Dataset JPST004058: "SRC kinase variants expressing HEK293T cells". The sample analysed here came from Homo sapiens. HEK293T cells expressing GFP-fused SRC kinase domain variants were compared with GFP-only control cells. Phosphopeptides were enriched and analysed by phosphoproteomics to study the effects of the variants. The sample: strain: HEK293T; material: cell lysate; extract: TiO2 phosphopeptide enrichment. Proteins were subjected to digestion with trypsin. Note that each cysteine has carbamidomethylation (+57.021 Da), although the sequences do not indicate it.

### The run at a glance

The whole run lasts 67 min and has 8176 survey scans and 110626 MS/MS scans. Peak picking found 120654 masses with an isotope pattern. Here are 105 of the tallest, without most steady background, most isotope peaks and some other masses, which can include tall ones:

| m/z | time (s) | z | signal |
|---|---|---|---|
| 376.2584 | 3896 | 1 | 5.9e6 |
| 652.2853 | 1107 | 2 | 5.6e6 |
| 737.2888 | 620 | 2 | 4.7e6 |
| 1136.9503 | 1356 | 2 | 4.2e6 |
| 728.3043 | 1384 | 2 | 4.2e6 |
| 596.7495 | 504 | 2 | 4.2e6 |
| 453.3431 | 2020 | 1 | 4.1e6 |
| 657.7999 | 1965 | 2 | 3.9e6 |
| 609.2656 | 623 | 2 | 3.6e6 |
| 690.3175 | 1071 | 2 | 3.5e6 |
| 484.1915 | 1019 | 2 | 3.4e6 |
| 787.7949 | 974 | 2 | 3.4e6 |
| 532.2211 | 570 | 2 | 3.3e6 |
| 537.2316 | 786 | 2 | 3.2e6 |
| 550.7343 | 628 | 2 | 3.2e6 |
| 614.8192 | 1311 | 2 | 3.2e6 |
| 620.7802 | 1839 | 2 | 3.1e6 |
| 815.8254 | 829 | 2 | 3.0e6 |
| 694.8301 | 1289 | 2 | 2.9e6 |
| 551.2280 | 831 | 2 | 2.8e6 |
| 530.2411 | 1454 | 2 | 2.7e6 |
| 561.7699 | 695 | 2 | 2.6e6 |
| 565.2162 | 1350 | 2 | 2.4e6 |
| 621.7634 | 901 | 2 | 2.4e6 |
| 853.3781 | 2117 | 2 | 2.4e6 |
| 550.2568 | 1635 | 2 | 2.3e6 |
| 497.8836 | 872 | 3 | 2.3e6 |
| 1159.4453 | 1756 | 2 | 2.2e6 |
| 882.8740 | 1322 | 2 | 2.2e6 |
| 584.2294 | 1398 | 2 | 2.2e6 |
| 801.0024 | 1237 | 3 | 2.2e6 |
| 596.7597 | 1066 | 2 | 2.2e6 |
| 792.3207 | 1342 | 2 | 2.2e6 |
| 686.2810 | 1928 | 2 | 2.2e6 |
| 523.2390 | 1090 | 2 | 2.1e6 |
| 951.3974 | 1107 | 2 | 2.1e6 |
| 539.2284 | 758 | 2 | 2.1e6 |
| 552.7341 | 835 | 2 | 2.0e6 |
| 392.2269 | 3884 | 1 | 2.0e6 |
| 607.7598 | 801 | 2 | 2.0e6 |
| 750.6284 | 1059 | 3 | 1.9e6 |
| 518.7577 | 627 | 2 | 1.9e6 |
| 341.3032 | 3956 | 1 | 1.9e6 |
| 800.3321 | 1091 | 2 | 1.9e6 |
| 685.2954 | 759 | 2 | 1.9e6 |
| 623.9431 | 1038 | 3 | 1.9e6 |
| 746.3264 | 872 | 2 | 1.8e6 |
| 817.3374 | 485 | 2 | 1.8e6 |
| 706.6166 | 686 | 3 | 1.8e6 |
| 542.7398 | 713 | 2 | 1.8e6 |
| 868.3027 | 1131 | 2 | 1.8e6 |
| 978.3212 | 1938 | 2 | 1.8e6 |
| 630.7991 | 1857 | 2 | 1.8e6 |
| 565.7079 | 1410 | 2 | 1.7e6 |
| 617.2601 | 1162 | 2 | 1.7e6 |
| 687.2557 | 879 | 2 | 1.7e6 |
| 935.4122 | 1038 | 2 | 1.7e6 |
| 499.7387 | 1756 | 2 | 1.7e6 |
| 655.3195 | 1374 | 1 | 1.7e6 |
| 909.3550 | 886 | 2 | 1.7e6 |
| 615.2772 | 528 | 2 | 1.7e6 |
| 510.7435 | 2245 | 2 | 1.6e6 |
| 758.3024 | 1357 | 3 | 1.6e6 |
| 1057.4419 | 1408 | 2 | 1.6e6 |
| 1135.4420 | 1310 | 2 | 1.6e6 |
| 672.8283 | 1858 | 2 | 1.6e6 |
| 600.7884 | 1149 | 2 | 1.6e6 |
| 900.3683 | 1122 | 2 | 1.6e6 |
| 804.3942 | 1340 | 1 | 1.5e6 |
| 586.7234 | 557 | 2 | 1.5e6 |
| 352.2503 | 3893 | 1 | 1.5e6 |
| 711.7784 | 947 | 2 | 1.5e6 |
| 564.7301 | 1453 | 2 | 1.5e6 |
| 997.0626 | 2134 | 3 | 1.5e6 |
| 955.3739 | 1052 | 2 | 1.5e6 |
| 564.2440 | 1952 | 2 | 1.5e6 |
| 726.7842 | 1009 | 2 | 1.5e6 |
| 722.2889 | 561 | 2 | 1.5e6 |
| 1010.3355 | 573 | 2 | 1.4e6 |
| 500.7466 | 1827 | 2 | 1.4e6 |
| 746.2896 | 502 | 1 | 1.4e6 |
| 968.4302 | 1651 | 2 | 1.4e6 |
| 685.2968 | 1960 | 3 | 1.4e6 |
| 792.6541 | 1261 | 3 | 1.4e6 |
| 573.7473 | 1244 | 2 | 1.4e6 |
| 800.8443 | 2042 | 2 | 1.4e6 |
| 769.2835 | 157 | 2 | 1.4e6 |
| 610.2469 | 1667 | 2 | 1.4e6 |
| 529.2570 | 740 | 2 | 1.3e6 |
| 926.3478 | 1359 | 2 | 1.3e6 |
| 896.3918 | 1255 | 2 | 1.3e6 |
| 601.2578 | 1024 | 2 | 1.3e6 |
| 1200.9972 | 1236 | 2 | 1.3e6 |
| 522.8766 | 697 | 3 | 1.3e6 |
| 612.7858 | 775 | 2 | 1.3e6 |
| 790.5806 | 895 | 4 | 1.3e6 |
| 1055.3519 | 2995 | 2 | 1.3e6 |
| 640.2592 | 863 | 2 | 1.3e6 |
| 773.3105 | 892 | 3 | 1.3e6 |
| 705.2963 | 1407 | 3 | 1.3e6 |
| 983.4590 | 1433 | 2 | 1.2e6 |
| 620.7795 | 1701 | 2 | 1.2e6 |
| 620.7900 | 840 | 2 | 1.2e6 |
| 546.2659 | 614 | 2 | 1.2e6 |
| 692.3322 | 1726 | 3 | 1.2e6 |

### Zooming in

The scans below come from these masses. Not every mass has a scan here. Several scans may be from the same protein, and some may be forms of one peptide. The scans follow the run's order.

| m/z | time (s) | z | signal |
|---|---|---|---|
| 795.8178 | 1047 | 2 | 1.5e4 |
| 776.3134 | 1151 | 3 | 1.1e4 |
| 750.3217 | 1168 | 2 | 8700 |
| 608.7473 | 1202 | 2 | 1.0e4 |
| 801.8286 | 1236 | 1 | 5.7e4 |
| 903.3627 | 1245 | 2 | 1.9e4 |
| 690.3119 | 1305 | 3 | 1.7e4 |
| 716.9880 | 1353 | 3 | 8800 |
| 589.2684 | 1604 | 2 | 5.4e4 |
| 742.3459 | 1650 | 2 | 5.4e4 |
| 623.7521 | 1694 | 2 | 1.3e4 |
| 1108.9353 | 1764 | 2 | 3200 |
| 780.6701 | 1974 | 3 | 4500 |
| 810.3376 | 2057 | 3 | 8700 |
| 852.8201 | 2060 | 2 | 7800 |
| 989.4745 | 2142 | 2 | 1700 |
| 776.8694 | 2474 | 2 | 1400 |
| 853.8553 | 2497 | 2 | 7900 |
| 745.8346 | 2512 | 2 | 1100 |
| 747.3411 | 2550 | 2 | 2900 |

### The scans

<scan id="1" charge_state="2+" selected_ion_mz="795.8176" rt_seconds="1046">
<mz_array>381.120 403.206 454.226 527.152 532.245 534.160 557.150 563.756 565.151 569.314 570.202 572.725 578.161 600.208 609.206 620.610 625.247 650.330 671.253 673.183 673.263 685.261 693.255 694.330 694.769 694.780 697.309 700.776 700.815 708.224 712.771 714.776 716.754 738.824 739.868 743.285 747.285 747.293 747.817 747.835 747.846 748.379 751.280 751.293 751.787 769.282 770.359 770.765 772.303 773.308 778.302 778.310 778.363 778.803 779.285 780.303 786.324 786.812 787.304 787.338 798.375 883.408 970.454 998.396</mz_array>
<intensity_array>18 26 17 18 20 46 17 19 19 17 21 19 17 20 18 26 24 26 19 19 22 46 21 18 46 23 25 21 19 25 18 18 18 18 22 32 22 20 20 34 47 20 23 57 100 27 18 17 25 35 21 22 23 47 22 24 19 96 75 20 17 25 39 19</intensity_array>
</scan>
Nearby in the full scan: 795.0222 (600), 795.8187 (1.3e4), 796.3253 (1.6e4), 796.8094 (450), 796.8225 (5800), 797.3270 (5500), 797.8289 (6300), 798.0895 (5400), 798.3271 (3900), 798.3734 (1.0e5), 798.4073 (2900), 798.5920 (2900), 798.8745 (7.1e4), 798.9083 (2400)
Call: WTGHGGTVSSSSY(ph)NA
Assignment confidence: 0.20
Alternative assignments: WTGHGGTVSSSS(ph)YNA - 0.15; WTGHGGTVSSS(ph)SYNA - 0.15; WTGHGGTVSS(ph)SSYNA - 0.05; anything else - 0.45
The doubt is over which residue is modified.
Protein: 6-phosphogluconate dehydrogenase, decarboxylating (PGD, P52209), if the peptide is right
Labelled peaks for the leading candidate: y_4 (534.16) | y_6 +SS (708.22) | b_7 (697.31) | b_9 +VS (883.41) | b_10 +S (970.45) | b_14(2+) (751.29) | b_8-H2O (778.36) | b_12-H2O(2+) (563.76) | b_13-H2O(2+) (685.26) | p-H2O(2+) (786.81) | p-NH3(2+) (787.30)

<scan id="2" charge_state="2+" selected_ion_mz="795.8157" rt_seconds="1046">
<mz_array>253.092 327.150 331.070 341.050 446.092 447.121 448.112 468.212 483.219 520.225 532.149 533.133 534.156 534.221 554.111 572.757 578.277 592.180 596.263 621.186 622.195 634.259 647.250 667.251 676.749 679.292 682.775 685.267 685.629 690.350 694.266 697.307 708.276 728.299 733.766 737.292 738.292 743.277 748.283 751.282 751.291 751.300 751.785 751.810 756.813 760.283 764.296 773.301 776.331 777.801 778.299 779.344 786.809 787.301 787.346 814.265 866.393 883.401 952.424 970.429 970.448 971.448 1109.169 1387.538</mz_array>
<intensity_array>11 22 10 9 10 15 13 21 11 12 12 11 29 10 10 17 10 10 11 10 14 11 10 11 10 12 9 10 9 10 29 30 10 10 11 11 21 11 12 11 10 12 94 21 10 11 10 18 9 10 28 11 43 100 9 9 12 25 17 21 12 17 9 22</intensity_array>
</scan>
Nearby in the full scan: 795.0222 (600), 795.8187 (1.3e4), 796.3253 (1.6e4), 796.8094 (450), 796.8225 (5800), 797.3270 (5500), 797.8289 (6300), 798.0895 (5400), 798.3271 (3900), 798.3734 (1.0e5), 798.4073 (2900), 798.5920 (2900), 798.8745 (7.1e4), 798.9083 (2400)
Call: WTGHGGTVSSSSY(ph)NA
Assignment confidence: 0.95
Protein: 6-phosphogluconate dehydrogenase, decarboxylating (PGD, P52209)
Labelled peaks: y_3 +Y(ph)NA (447.12) | y_4 +S (534.16) | y_5 +S (621.19) | b_6 (596.26) | b_7 +T (697.31) | b_9 +VS (883.40) | b_10 +S (970.43) | b_12(2+) +SS (572.76) | b_13 +Y(ph) (1387.54) | b_13(2+) (694.27) | b_14(2+) +N (751.29) | b_3-H2O (327.15) | b_7-H2O (679.29) | b_10-H2O (952.42) | b_11-H2O(2+) (520.23) | b_13-H2O(2+) (685.27) | p-H2O(2+) (786.81) | p-NH3(2+) (787.30) | int(SY(ph)) (331.07)

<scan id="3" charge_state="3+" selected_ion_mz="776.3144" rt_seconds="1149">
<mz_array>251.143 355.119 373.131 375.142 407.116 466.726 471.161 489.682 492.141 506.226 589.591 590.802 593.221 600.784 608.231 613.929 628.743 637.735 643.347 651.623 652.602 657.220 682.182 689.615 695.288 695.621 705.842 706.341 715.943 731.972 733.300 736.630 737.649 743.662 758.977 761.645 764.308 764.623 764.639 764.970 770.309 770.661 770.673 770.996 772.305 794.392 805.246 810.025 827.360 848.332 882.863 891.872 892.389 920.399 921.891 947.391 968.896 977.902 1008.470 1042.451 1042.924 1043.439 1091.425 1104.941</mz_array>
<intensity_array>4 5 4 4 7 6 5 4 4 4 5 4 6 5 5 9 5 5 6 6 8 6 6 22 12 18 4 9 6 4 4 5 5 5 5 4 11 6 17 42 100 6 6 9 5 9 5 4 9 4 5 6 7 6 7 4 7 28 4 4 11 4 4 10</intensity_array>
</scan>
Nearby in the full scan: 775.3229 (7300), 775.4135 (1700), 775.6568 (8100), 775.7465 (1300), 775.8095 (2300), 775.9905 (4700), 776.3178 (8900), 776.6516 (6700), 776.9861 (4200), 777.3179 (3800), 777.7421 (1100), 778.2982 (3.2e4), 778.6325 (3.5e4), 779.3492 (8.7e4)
Call: ENEN(deam)GEY(ph)TEHLHSASCQIK
Assignment confidence: 0.50
Alternative assignments: anything else - 0.50
Protein: Alpha-globin transcription factor CP2 (TFCP2, Q12800), if the peptide is right
Labelled peaks: y_10(2+) (590.80) | y_12(2+) +TE (705.84) | y_13(2+) +Y(ph) (827.36) | y_14(2+) +E (891.87) | y_15(2+) +G (920.40) | y_16(2+) +N(deam) (977.90) | y_17(3+) +E (695.29) | y_18(3+) +N (733.30) | b_3 +ENE (373.13) | y_14-H2O(2+) (882.86) | y_16-H2O(2+) (968.90) | b_3-H2O (355.12) | p-H3PO4(3+) (743.66) | p-H2O(3+) (770.31) | y_17(3+) 13C (695.62)

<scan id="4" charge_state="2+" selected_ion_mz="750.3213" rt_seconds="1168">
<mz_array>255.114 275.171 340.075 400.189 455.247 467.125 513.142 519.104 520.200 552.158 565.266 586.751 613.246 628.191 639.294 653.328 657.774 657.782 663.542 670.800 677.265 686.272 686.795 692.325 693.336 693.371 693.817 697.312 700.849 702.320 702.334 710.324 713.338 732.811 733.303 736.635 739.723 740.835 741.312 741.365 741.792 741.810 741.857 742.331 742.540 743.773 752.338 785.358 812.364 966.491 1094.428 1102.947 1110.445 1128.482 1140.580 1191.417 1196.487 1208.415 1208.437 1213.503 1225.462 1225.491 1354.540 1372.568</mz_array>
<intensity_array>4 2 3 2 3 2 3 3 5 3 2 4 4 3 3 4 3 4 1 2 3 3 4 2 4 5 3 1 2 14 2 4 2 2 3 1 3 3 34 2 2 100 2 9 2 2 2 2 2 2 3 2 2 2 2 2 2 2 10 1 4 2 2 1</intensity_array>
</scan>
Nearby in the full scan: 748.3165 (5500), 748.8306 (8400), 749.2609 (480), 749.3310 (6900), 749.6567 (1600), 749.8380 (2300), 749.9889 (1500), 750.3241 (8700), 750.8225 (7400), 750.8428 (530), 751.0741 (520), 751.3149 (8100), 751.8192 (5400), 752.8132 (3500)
Call: QGTY(ph)GGYFRDQK
Assignment confidence: 0.98
Protein: Eukaryotic translation initiation factor 3 subunit C-like protein (EIF3CL, B5ME19) (or a close relative)
Labelled peaks: y_2 +QK (275.17) | y_5 +FRD (693.37) | y_9 (1213.50) | y_10(2+) +T (657.78) | b_9 (1110.45) | b_10 +D (1225.46) | b_10(2+) (613.25) | b_11(2+) +Q (677.27) | y_9-NH3 (1196.49) | y_11-NH3 (1354.54) | b_4-NH3 (513.14) | b_10-NH3 (1208.44) | p-H2O(2+) (741.31) | p-NH3(2+) (741.81)

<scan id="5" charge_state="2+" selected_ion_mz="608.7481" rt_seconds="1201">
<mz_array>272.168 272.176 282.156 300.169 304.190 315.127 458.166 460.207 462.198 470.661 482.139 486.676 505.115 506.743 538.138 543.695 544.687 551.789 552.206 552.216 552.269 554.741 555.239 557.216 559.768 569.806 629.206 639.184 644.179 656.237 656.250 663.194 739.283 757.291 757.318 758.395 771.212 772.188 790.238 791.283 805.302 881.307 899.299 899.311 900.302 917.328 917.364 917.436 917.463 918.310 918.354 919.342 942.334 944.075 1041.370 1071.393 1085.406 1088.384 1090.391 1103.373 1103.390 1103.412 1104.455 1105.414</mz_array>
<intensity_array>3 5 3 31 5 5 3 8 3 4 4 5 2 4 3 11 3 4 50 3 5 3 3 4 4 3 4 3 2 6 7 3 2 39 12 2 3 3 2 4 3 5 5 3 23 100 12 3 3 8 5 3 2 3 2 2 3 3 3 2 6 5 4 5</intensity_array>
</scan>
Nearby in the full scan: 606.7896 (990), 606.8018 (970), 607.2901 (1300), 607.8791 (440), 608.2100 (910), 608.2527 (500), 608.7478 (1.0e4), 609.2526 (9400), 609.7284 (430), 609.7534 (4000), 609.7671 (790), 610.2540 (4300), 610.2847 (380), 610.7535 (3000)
Call: LWCTY(ph)HEK
Assignment confidence: 0.99
Protein: Aldo-keto reductase family 1 member B1 (AKR1B1, P15121)
Labelled peaks: y_4 (656.25) | y_5 +T (757.29) | y_6 +C (917.33) | y_7 +W (1103.41) | y_7(2+) (552.21) | b_2 +LW (300.17) | b_3 +C (460.21) | y_5-H2O (739.28) | y_6-H2O (899.31) | y_6-NH3 (900.30) | y_7-H2O (1085.41) | y_7-NH3(2+) (543.70) | b_2-H2O (282.16) | a_2 (272.18) | p-H3PO4(2+) (559.77) | int(CTY(ph)) (505.12)

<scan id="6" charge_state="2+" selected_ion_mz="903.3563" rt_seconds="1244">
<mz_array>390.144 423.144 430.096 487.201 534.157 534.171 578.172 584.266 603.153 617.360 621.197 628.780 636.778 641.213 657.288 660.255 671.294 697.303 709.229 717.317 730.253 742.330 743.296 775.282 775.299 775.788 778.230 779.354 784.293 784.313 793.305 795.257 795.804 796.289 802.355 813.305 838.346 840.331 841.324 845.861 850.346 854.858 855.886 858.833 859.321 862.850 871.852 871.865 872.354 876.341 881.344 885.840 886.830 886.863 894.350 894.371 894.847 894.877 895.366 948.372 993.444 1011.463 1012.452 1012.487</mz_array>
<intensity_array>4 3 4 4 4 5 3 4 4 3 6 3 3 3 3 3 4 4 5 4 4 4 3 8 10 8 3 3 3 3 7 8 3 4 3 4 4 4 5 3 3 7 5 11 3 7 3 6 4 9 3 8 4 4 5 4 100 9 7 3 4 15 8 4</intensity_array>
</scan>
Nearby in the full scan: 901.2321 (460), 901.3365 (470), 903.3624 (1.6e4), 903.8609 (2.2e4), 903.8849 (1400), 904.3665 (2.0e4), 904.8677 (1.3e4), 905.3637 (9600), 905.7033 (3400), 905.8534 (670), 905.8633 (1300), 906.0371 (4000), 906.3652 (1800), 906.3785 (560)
Call: TNWTGHGGTVSSSSY(ph)NA
Assignment confidence: 0.25
Alternative assignments: TNWTGHGGTVSSSS(ph)YNA - 0.20; TNWTGHGGTVS(ph)SSSYNA - 0.10; TNWTGHGGTVSS(ph)SSYNA - 0.05; anything else - 0.40
The doubt is over which residue is modified.
Protein: 6-phosphogluconate dehydrogenase, decarboxylating (PGD, P52209), if the peptide is right
Labelled peaks for the leading candidate: y_4 (534.16) | y_5 +S (621.20) | y_7 +SS (795.26) | y_15(2+) (795.80) | b_6 (697.30) | b_10 (1011.46) | b_13(2+) +SSS (636.78) | b_16(2+) +SY(ph)N (858.83) | y_3-NH3 (430.10) | y_7-NH3 (778.23) | b_9-H2O (894.37) | b_9-NH3 (895.37) | b_10-H2O (993.44) | b_12-H2O(2+) (584.27) | b_14-H2O(2+) (671.29) | b_15-NH3(2+) (793.31) | p-H2O(2+) (894.35) | p-NH3(2+) (894.85)

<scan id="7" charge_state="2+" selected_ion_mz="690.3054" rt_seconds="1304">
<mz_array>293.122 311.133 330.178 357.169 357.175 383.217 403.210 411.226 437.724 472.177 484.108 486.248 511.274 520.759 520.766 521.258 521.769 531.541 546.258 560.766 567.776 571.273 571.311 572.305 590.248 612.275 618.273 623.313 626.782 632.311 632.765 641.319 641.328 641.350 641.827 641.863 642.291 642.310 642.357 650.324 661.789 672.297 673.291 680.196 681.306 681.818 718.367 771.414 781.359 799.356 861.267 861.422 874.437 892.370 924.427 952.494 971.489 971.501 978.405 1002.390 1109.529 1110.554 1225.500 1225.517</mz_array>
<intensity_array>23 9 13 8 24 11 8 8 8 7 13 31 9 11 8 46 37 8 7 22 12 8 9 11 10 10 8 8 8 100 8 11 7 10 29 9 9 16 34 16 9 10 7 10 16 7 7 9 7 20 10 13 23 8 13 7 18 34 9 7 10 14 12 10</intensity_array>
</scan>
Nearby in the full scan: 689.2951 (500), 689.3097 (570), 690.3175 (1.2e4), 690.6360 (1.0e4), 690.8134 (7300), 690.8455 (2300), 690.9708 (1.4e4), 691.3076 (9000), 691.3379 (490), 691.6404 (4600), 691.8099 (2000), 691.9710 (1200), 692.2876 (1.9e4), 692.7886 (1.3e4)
Call: GPSS(ph)PPTTTAPMR
Assignment confidence: 0.95
Protein: DNA helicase MCM9 (MCM9, Q9NXL9)
Labelled peaks: y_3 +PMR (403.21) | y_8 (874.44) | y_8(2+) (437.72) | y_9 +P (971.50) | y_9(2+) (486.25) | y_11 +SS(ph) (1225.52) | y_12(2+) +P (661.79) | y_10-H3PO4(2+) (520.77) | b_4-H3PO4 (311.13) | p-H3PO4(2+) (641.32)

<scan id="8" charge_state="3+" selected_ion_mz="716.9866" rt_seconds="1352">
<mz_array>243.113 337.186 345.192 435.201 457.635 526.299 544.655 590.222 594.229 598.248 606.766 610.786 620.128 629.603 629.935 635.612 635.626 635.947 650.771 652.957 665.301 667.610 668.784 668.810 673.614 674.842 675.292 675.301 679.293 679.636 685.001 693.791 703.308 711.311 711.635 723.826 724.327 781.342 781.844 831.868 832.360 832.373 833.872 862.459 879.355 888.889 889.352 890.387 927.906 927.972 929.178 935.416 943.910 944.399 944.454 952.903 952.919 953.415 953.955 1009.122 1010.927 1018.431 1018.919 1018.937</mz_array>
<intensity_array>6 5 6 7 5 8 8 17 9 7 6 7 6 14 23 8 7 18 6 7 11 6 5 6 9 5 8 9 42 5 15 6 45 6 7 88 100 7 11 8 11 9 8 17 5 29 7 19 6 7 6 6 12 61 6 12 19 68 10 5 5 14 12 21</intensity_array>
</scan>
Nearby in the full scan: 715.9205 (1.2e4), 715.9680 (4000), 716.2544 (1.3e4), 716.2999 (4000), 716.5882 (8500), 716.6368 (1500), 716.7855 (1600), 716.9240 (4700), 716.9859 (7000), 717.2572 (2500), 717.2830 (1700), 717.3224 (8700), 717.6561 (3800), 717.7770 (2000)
Call: IMQNTDPHSQEY(ph)VEHLK
Assignment confidence: 0.95
Protein: Eukaryotic translation initiation factor 3 subunit C-like protein (EIF3CL, B5ME19) (or a close relative)
Labelled peaks: y_4 (526.30) | y_9(2+) (606.77) | y_10(2+) +H (675.30) | y_11(2+) +P (723.83) | y_12(2+) +D (781.34) | y_13(2+) +T (831.87) | y_14(2+) +N (888.89) | y_15(2+) +Q (952.92) | y_15(3+) (635.61) | y_16(2+) +M (1018.43) | y_16(3+) (679.29) | b_6 (703.31) | y_9-NH3(2+) (598.25) | y_15-H2O(2+) (943.91) | y_15-NH3(2+) (944.40) | a_3 (345.19) | p-NH3(3+) (711.31) | y_15(3+) 13C (635.95) | y_11(2+) 13C (724.33) | y_12(2+) 13C (781.84) | y_13(2+) 13C (832.37) | y_16(2+) 13C (1018.94)

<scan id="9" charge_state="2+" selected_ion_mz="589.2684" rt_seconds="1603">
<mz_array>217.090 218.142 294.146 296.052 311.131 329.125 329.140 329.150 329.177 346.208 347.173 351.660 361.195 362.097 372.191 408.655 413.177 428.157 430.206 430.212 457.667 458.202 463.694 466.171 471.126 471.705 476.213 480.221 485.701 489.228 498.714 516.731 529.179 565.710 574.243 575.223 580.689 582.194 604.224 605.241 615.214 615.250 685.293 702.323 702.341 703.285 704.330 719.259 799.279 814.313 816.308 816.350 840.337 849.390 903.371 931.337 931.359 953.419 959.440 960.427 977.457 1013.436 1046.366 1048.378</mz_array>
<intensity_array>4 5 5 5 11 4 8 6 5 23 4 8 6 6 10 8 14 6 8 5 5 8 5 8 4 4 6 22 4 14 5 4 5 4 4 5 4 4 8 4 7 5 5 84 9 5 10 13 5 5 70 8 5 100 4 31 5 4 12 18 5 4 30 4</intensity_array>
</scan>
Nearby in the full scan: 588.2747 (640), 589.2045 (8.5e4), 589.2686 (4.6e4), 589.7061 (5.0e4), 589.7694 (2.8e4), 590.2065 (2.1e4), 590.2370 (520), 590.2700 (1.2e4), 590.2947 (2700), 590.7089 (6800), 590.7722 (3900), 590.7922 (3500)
Call: EAQFLY(ph)AQK
Assignment confidence: 0.99
Protein: AT-rich interactive domain-containing protein 3B (ARID3B, Q8IVW6)
Labelled peaks: y_3 +AQK (346.21) | y_5 +LY(ph) (702.32) | y_5(2+) (351.66) | y_6 +F (849.39) | y_7 +Q (977.46) | y_7(2+) (489.23) | b_4 (476.21) | b_7 +LY(ph)A (903.37) | y_5-NH3 (685.29) | y_7-NH3 (960.43) | b_3-H2O (311.13) | b_4-H2O (458.20) | b_6-H2O (814.31) | int(AQF) (347.17) | int(LY(ph)A) (428.16) | int(FLY(ph)A) (575.22)

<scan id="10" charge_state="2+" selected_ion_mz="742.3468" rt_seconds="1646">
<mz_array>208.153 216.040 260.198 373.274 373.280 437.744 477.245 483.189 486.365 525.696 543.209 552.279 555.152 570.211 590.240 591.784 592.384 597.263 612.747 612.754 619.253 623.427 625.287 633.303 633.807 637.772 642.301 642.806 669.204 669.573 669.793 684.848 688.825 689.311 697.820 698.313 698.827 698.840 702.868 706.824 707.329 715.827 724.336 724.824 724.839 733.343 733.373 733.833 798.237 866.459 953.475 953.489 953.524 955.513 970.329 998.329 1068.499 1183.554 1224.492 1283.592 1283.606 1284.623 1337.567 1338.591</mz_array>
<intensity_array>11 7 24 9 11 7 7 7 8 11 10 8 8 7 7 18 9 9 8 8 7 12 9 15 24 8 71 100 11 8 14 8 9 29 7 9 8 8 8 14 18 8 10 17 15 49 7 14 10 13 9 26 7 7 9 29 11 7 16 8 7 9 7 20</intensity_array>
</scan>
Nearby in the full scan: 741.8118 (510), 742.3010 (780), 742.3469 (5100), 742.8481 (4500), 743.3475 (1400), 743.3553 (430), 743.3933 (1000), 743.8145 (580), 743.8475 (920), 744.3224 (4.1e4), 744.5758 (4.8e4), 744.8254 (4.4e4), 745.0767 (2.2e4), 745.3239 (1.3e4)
Call: AETNDSY(ph)HIILK
Assignment confidence: 0.99
Protein: Alpha-globin transcription factor CP2 (TFCP2, Q12800)
Labelled peaks: y_2 +LK (260.20) | y_3 +I (373.28) | y_4 +I (486.37) | y_5 +H (623.43) | y_6 +Y(ph) (866.46) | y_7 +S (953.49) | y_7(2+) (477.25) | y_8 +D (1068.50) | y_9(2+) +N (591.78) | y_10 +T (1283.61) | y_10(2+) (642.30) | y_11(2+) +E (706.82) | b_8 (998.33) | b_10 +II (1224.49) | b_10(2+) (612.75) | b_11 +L (1337.57) | y_10-H2O(2+) (633.30) | y_11-H2O(2+) (697.82) | y_11-NH3(2+) (698.31) | a_8 (970.33) | p-H2O(2+) (733.34) | p-NH3(2+) (733.83) | imm(Y(ph)) (216.04) | y_10(2+) 13C (642.81) | y_11(2+) 13C (707.33)

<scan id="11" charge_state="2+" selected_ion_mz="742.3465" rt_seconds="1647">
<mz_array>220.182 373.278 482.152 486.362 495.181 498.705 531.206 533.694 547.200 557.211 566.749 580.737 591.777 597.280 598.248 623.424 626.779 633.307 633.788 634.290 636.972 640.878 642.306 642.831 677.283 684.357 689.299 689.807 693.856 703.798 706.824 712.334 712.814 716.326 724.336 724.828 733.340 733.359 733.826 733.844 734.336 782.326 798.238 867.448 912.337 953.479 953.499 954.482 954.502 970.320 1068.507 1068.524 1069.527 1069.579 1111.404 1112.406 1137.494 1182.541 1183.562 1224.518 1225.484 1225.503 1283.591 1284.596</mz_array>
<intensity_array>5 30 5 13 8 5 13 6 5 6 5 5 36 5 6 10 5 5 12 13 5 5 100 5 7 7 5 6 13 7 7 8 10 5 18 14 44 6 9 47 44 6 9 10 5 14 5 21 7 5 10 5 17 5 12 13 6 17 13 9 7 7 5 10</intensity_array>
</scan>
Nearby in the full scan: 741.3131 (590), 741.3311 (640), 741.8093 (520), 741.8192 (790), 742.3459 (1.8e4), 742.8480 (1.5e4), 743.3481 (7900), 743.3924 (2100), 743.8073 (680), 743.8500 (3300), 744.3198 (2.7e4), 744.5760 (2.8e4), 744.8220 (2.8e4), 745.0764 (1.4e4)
Same precursor as scan 10 and at about the same time. Recurring here: scan 10's y_4, y_5, y_7, y_8, y_9(2+), y_10, y_10(2+) and y_11(2+).
Call: AETNDSY(ph)HIILK
Assignment confidence: 0.98
Protein: Alpha-globin transcription factor CP2 (TFCP2, Q12800)
Labelled peaks: y_3 +ILK (373.28) | y_4 +I (486.36) | y_5 +H (623.42) | y_7 +SY(ph) (953.48) | y_8 +D (1068.51) | y_9 +N (1182.54) | y_9(2+) (591.78) | y_10 +T (1283.59) | y_10(2+) (642.31) | y_11(2+) +E (706.82) | b_5 (531.21) | b_9 (1111.40) | y_10-NH3(2+) (633.79) | b_9-H2O(2+) (547.20) | p-H2O(2+) (733.34) | p-NH3(2+) (733.83) | y_10-NH3(2+) 13C (634.29) | p-H2O(2+) 13C (733.84) | b_9 13C (1112.41)

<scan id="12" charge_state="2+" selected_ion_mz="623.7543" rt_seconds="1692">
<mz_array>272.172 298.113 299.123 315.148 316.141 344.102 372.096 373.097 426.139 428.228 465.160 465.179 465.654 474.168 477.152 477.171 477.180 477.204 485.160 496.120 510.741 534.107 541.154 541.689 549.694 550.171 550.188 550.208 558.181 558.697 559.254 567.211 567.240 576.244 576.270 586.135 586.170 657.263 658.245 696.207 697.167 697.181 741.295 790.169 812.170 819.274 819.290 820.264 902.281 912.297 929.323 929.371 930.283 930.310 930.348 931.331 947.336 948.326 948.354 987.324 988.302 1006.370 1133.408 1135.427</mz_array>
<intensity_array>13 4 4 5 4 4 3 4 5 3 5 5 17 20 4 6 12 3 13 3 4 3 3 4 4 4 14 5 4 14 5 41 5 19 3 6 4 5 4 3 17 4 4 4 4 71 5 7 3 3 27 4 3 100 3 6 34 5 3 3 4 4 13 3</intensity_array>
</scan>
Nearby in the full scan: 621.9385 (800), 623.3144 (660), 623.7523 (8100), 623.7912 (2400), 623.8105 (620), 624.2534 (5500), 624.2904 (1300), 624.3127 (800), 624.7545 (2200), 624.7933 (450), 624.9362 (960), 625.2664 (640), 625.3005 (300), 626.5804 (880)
Call: IWQY(ph)VY(ph)SK
Assignment confidence: 0.98
Protein: Alpha-centractin (ACTR1A, P61163) (or a close relative)
Labelled peaks: y_3 +Y(ph)SK (477.17) | y_4 +V (576.24) | y_5 +Y(ph) (819.27) | y_6 +Q (947.34) | y_6(2+) (474.17) | y_7 +W (1133.41) | y_7(2+) (567.21) | b_3 +IWQ (428.23) | y_6-H2O (929.32) | y_6-NH3 (930.31) | y_6-H2O(2+) (465.16) | y_6-NH3(2+) (465.65) | y_7-NH3(2+) (558.70) | a_2 (272.17) | int(QY(ph)-CO) (344.10) | int(QY(ph)) (372.10) | int(Y(ph)VY(ph)) (586.14)

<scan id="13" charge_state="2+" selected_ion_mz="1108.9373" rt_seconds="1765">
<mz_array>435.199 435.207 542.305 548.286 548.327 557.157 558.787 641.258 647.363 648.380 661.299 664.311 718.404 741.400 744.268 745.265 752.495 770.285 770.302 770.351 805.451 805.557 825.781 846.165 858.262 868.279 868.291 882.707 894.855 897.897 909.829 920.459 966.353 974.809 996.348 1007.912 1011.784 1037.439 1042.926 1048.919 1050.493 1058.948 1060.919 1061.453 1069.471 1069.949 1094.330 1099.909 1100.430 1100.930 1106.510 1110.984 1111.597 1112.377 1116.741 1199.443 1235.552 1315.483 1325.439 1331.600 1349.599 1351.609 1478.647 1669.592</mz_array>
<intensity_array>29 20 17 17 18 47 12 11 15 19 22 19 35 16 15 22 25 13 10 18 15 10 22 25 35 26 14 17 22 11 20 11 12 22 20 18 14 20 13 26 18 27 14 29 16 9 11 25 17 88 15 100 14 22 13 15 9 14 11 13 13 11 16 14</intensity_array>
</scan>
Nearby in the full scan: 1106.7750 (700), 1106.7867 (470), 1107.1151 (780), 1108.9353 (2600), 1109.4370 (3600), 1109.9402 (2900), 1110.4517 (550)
Call: S(ph)EQDQAENEGEDSAVLMER
Assignment confidence: 0.99
Protein: Eukaryotic translation initiation factor 3 subunit C-like protein (EIF3CL, B5ME19) (or a close relative)
Labelled peaks: y_3 +MER (435.20) | y_4 +L (548.29) | y_5 +V (647.36) | y_6 +A (718.40) | y_8 +DS (920.46) | y_10 +GE (1106.51) | y_11 +E (1235.55) | y_12 +N (1349.60) | y_13 +E (1478.65) | b_7 (868.28) | b_15 (1669.59) | y_12-H2O (1331.60) | b_6-H3PO4 (641.26) | b_7-H3PO4 (770.30) | b_9-NH3 (1094.33) | b_11-H3PO4 (1199.44) | p-H2O(2+) (1099.91) | p-NH3(2+) (1100.43)

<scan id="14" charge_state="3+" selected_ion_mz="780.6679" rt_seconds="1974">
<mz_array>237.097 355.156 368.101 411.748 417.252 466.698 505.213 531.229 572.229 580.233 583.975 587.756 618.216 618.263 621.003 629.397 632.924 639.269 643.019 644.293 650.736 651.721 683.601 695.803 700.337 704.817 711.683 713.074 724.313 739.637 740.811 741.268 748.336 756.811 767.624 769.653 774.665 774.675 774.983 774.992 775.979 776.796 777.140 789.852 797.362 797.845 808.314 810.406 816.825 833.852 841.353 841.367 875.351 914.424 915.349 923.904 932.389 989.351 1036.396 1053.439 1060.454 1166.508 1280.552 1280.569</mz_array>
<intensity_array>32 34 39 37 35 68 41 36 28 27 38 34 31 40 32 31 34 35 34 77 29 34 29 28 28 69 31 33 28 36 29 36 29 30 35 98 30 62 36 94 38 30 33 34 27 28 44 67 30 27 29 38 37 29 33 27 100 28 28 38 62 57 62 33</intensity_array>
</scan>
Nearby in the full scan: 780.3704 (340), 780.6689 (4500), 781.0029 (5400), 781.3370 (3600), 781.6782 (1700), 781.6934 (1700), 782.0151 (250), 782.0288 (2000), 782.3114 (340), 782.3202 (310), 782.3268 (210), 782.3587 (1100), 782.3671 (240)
Call: LHDETLTY(ph)LNQGQSY(ph)EIR
Assignment confidence: 0.65
Alternative assignments: LHDETLTY(ph)LNQGQS(ph)YEIR - 0.25
The doubt is over which residue is modified.
Protein: Alpha-globin transcription factor CP2 (TFCP2, Q12800) (or a close relative)
Labelled peaks for the leading candidate: y_3 +EIR (417.25) | y_6 +QSY(ph) (875.35) | y_7 +G (932.39) | y_7(2+) (466.70) | y_8 +Q (1060.45) | y_9(2+) +N (587.76) | y_10(2+) +L (644.29) | b_7 (810.41) | b_8 +Y(ph) (1053.44) | b_9 +L (1166.51) | b_10 +N (1280.55) | b_11(2+) +Q (704.82) | b_13(2+) +GQ (797.36) | y_7-NH3 (915.35) | y_11-H2O(2+) (756.81) | b_11-H2O(2+) (695.80) | b_12-H2O(2+) (724.31) | p-H2O(3+) (774.67) | p-NH3(3+) (774.99)

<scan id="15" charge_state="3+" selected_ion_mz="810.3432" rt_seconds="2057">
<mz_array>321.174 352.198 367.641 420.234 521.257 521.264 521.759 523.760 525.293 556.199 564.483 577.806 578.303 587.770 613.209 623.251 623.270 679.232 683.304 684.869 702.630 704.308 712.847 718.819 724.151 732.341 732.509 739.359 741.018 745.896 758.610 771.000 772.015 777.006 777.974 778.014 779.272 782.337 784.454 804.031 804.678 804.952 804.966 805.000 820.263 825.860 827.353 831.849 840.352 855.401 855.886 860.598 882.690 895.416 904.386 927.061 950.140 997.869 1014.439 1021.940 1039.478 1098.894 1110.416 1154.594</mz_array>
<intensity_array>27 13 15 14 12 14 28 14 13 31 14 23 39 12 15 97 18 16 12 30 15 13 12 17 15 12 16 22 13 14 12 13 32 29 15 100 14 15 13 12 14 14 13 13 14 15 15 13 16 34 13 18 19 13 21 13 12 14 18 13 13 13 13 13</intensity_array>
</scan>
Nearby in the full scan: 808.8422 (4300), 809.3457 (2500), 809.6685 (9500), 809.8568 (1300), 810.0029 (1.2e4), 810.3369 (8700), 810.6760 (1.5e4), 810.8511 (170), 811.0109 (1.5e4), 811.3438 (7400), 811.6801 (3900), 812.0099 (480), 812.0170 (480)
Call: unidentified

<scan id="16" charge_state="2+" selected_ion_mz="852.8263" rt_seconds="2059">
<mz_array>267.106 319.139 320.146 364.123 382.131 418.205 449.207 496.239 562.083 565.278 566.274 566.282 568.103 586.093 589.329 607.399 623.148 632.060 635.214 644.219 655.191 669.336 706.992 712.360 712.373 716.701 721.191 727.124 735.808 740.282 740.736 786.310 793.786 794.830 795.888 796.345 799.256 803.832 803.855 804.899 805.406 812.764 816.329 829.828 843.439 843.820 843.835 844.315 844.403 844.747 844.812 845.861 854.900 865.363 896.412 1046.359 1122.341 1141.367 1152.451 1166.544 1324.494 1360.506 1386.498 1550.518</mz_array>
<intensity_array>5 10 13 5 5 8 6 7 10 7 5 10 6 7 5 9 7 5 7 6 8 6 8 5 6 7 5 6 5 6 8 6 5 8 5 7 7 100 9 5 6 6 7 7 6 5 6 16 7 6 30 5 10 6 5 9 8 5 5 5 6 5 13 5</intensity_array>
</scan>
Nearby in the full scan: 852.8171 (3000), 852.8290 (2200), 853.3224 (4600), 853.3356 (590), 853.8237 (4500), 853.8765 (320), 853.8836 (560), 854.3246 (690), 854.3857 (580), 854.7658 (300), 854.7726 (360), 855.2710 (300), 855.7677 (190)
Call: HEDGDS(ph)NGTFFVYH
Assignment confidence: 0.45
Alternative assignments: HEDGDSNGT(ph)FFVYH - 0.05; anything else - 0.50
The doubt is over which residue is modified.
Protein: Alpha-globin transcription factor CP2 (TFCP2, Q12800), if the peptide is right
Labelled peaks for the leading candidate: y_2 +YH (319.14) | y_3 +V (418.21) | y_4 +F (565.28) | b_2 +HE (267.11) | b_3 +D (382.13) | b_6 +GDS(ph) (721.19) | b_11(2+) (644.22) | b_12 +V (1386.50) | y_13-NH3 (1550.52) | b_3-H2O (364.12) | b_10-H2O (1122.34) | b_11-H2O(2+) (635.21) | p-H3PO4(2+) (803.83) | p-H2O(2+) (843.82) | p-NH3(2+) (844.32) | p-NH3(2+) 13C (844.81)

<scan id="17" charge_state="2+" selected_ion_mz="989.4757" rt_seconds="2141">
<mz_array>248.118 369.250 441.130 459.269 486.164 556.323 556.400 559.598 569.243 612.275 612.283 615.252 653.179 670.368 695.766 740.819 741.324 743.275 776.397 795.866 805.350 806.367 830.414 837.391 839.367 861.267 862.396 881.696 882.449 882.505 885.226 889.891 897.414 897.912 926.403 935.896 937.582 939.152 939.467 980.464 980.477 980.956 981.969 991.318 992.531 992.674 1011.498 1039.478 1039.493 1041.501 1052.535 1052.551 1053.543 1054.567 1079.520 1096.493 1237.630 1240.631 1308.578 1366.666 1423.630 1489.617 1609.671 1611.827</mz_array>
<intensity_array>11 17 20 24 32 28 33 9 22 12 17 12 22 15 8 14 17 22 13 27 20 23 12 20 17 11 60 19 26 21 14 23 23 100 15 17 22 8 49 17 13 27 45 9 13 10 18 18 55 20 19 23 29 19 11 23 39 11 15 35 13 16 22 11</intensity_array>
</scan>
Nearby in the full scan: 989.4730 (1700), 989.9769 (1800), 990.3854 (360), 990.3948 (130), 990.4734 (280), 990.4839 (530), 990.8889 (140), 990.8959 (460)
Call: ALAIY(ph)EGQLGPDNPNVAR
Assignment confidence: 0.99
Protein: Kinesin light chain 4 (KLC4, Q9NSK0)
Labelled peaks: y_4 (459.27) | y_5 +P (556.32) | y_6 +N (670.37) | y_8 +PD (882.45) | y_9 +G (939.47) | y_10 +L (1052.55) | y_12 +GQ (1237.63) | y_13 +E (1366.67) | y_14(2+) +Y(ph) (805.35) | y_16(2+) +AI (897.41) | b_4 (369.25) | b_5 +Y(ph) (612.28) | b_6 +E (741.32) | b_8 +GQ (926.40) | b_9 +L (1039.49) | b_10 +G (1096.49) | b_12 +PD (1308.58) | a_9 (1011.50) | p-H2O(2+) (980.46) | p-NH3(2+) (980.96) | int(IY(ph)E) (486.16)

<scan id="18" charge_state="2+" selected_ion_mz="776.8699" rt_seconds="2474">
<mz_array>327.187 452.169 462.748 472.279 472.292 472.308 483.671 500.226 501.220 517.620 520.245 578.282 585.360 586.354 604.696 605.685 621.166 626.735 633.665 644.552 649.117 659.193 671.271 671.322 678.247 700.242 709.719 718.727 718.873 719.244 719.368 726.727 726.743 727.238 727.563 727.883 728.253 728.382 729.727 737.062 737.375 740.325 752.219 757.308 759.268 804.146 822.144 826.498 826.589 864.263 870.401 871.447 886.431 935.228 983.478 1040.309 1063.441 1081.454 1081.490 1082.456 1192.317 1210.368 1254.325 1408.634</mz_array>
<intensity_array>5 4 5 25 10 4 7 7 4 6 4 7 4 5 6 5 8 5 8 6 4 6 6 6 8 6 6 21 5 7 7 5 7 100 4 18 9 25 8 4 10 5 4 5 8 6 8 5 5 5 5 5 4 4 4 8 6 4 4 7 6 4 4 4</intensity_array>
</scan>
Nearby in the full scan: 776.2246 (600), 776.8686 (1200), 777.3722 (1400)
Call: PFGS(ph)EEQLLPVEK
Assignment confidence: 0.60
Alternative assignments: anything else - 0.40
Protein: U5 small nuclear ribonucleoprotein 200 kDa helicase (SNRNP200, O75643), if the peptide is right
Labelled peaks: y_4 (472.28) | y_5 +L (585.36) | y_7 +QL (826.50) | b_6 (727.24) | b_9 +QLL (1081.45) | b_7-H3PO4 (757.31) | b_8-H3PO4 (870.40) | b_9-H3PO4 (983.48) | b_9-H2O (1063.44) | p-H3PO4(2+) (727.88) | p-H3PO4(2+) 13C (728.38)

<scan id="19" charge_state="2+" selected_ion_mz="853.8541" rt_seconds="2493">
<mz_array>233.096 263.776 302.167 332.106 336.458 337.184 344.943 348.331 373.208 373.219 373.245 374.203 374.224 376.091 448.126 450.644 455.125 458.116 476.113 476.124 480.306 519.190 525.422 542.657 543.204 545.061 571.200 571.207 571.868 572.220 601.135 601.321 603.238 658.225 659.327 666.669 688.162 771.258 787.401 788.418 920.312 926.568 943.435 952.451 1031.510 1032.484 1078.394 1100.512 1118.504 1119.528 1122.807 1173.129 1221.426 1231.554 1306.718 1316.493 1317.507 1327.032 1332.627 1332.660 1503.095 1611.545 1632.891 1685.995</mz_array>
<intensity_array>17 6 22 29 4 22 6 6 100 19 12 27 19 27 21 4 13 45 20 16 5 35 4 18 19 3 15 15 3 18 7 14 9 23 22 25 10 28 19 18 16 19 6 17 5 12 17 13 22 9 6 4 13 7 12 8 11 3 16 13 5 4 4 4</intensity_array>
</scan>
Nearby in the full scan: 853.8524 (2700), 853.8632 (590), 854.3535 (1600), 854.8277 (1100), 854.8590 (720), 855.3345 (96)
Call: Y(ph)MTISDEWDIPEK
Assignment confidence: 0.99
Protein: Eukaryotic translation initiation factor 3 subunit B (EIF3B, P55884)
Labelled peaks: y_3 +PEK (373.21) | y_5 +DI (601.32) | y_6 +W (787.40) | y_9 +SDE (1118.50) | y_11 +TI (1332.63) | b_3 +Y(ph)MT (476.12) | b_7 (920.31) | b_9 +WD (1221.43) | b_3-H2O (458.12) | b_4-H2O (571.20) | b_5-H2O (658.23) | b_10-H2O (1316.49) | a_3 (448.13) | b_10-H2O 13C (1317.51)

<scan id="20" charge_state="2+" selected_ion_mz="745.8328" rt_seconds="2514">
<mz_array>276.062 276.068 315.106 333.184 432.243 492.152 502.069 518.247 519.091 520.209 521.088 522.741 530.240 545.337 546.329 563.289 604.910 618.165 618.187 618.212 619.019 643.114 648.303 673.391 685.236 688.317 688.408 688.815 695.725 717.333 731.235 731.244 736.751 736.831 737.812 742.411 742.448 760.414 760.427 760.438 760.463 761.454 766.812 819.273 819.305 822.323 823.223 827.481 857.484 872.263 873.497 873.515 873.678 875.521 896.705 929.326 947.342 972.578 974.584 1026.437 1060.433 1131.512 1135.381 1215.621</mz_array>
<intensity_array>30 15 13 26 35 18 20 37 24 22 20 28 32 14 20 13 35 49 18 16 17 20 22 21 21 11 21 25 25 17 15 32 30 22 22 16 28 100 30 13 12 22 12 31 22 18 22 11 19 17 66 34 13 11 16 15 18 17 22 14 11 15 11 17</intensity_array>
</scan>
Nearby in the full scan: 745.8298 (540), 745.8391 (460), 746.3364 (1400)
Call: DCY(ph)VLSQLVGEK
Assignment confidence: 0.99
Protein: Arsenite methyltransferase (AS3MT, Q9HBK9)
Labelled peaks: y_4 (432.24) | y_5 +L (545.34) | y_6 +Q (673.39) | y_7 +S (760.41) | y_8 +L (873.50) | y_9 +V (972.58) | y_10 +Y(ph) (1215.62) | y_11(2+) +C (688.32) | b_2 +DC (276.07) | b_3 +Y(ph) (519.09) | b_4 +V (618.17) | b_5 +L (731.24) | y_7-H2O (742.41) | b_7-NH3 (929.33) | p-H2O(2+) (736.83)

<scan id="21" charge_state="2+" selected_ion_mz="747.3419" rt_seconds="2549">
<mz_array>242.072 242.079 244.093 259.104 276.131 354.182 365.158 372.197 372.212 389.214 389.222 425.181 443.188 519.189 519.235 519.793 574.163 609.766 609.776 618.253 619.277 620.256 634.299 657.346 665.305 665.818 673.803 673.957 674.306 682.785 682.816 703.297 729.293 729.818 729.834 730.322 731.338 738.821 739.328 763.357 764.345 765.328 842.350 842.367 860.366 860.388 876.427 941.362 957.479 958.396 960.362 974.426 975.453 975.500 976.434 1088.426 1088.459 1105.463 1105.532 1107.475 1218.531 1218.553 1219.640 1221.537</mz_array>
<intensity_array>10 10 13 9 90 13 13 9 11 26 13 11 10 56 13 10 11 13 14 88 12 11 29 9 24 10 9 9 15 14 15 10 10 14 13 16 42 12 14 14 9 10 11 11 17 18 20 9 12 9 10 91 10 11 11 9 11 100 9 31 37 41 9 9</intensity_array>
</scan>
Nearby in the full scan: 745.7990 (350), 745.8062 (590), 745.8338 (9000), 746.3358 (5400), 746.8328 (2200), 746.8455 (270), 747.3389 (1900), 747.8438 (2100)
Call: FQIMNEIVY(ph)EK
Assignment confidence: 0.99
Protein: U5 small nuclear ribonucleoprotein 200 kDa helicase (SNRNP200, O75643)
Labelled peaks: y_3 +Y(ph)EK (519.19) | y_4 +V (618.25) | y_5 +I (731.34) | y_6 +E (860.39) | y_7 +N (974.43) | y_8 +M (1105.46) | y_9 +I (1218.55) | y_9(2+) (609.78) | y_10(2+) +Q (673.80) | b_2 +FQ (276.13) | b_3 +I (389.22) | b_5 +MN (634.30) | b_6 +E (763.36) | b_7 +I (876.43) | b_8 +V (975.50) | b_9 +Y(ph) (1218.53) | y_6-H2O (842.37) | y_8-NH3 (1088.43) | y_10-NH3(2+) (665.31) | b_2-NH3 (259.10) | b_3-NH3 (372.20) | b_8-H2O (957.48) | p-NH3(2+) (738.82) | int(NE) (244.09) | y_10(2+) 13C (674.31) | p-NH3(2+) 13C (739.33)

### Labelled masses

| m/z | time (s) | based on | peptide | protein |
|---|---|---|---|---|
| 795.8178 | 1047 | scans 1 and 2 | WTGHGGTVSSSSY(ph)NA | PGD |
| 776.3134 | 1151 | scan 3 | ENEN(deam)GEY(ph)TEHLHSASCQIK (uncertain) | TFCP2, if the peptide is right |
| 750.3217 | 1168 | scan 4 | QGTY(ph)GGYFRDQK | EIF3CL (or a close relative) |
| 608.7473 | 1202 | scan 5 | LWCTY(ph)HEK | AKR1B1 |
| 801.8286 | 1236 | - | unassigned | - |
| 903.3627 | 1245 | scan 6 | TNWTGHGGTVSSSSY(ph)NA (only a guess) | PGD, if the peptide is right |
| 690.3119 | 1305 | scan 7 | GPSS(ph)PPTTTAPMR | MCM9 |
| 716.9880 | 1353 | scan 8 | IMQNTDPHSQEY(ph)VEHLK | EIF3CL (or a close relative) |
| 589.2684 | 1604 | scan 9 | EAQFLY(ph)AQK | ARID3B |
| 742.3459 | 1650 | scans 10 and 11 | AETNDSY(ph)HIILK | TFCP2 |
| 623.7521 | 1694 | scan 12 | IWQY(ph)VY(ph)SK | ACTR1A (or a close relative) |
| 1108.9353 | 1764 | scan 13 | S(ph)EQDQAENEGEDSAVLMER | EIF3CL (or a close relative) |
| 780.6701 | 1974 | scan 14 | LHDETLTY(ph)LNQGQSY(ph)EIR (site uncertain) | TFCP2 (or a close relative) |
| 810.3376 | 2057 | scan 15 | unassigned | - |
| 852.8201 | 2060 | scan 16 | HEDGDS(ph)NGTFFVYH (only a guess) | TFCP2, if the peptide is right |
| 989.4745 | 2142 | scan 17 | ALAIY(ph)EGQLGPDNPNVAR | KLC4 |
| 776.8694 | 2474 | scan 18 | PFGS(ph)EEQLLPVEK (uncertain) | SNRNP200, if the peptide is right |
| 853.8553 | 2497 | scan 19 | Y(ph)MTISDEWDIPEK | EIF3B |
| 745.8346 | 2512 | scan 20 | DCY(ph)VLSQLVGEK | AS3MT |
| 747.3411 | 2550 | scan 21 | FQIMNEIVY(ph)EK | SNRNP200 |

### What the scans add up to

- Scans 4, 8 and 13: 3 peptides of Eukaryotic translation initiation factor 3 subunit C-like protein (EIF3CL, B5ME19). These scans cover residues 459-475, 533-551 and 879-890 of its 914 residues. Each could also come from a close relative.
- Scans 10, 11 and 14: 2 peptides of Alpha-globin transcription factor CP2 (TFCP2, Q12800). These scans cover residues 81-98 and 491-502 of its 502 residues. 1 of the peptides could also come from a close relative. Scans 3 and 16 may belong here too.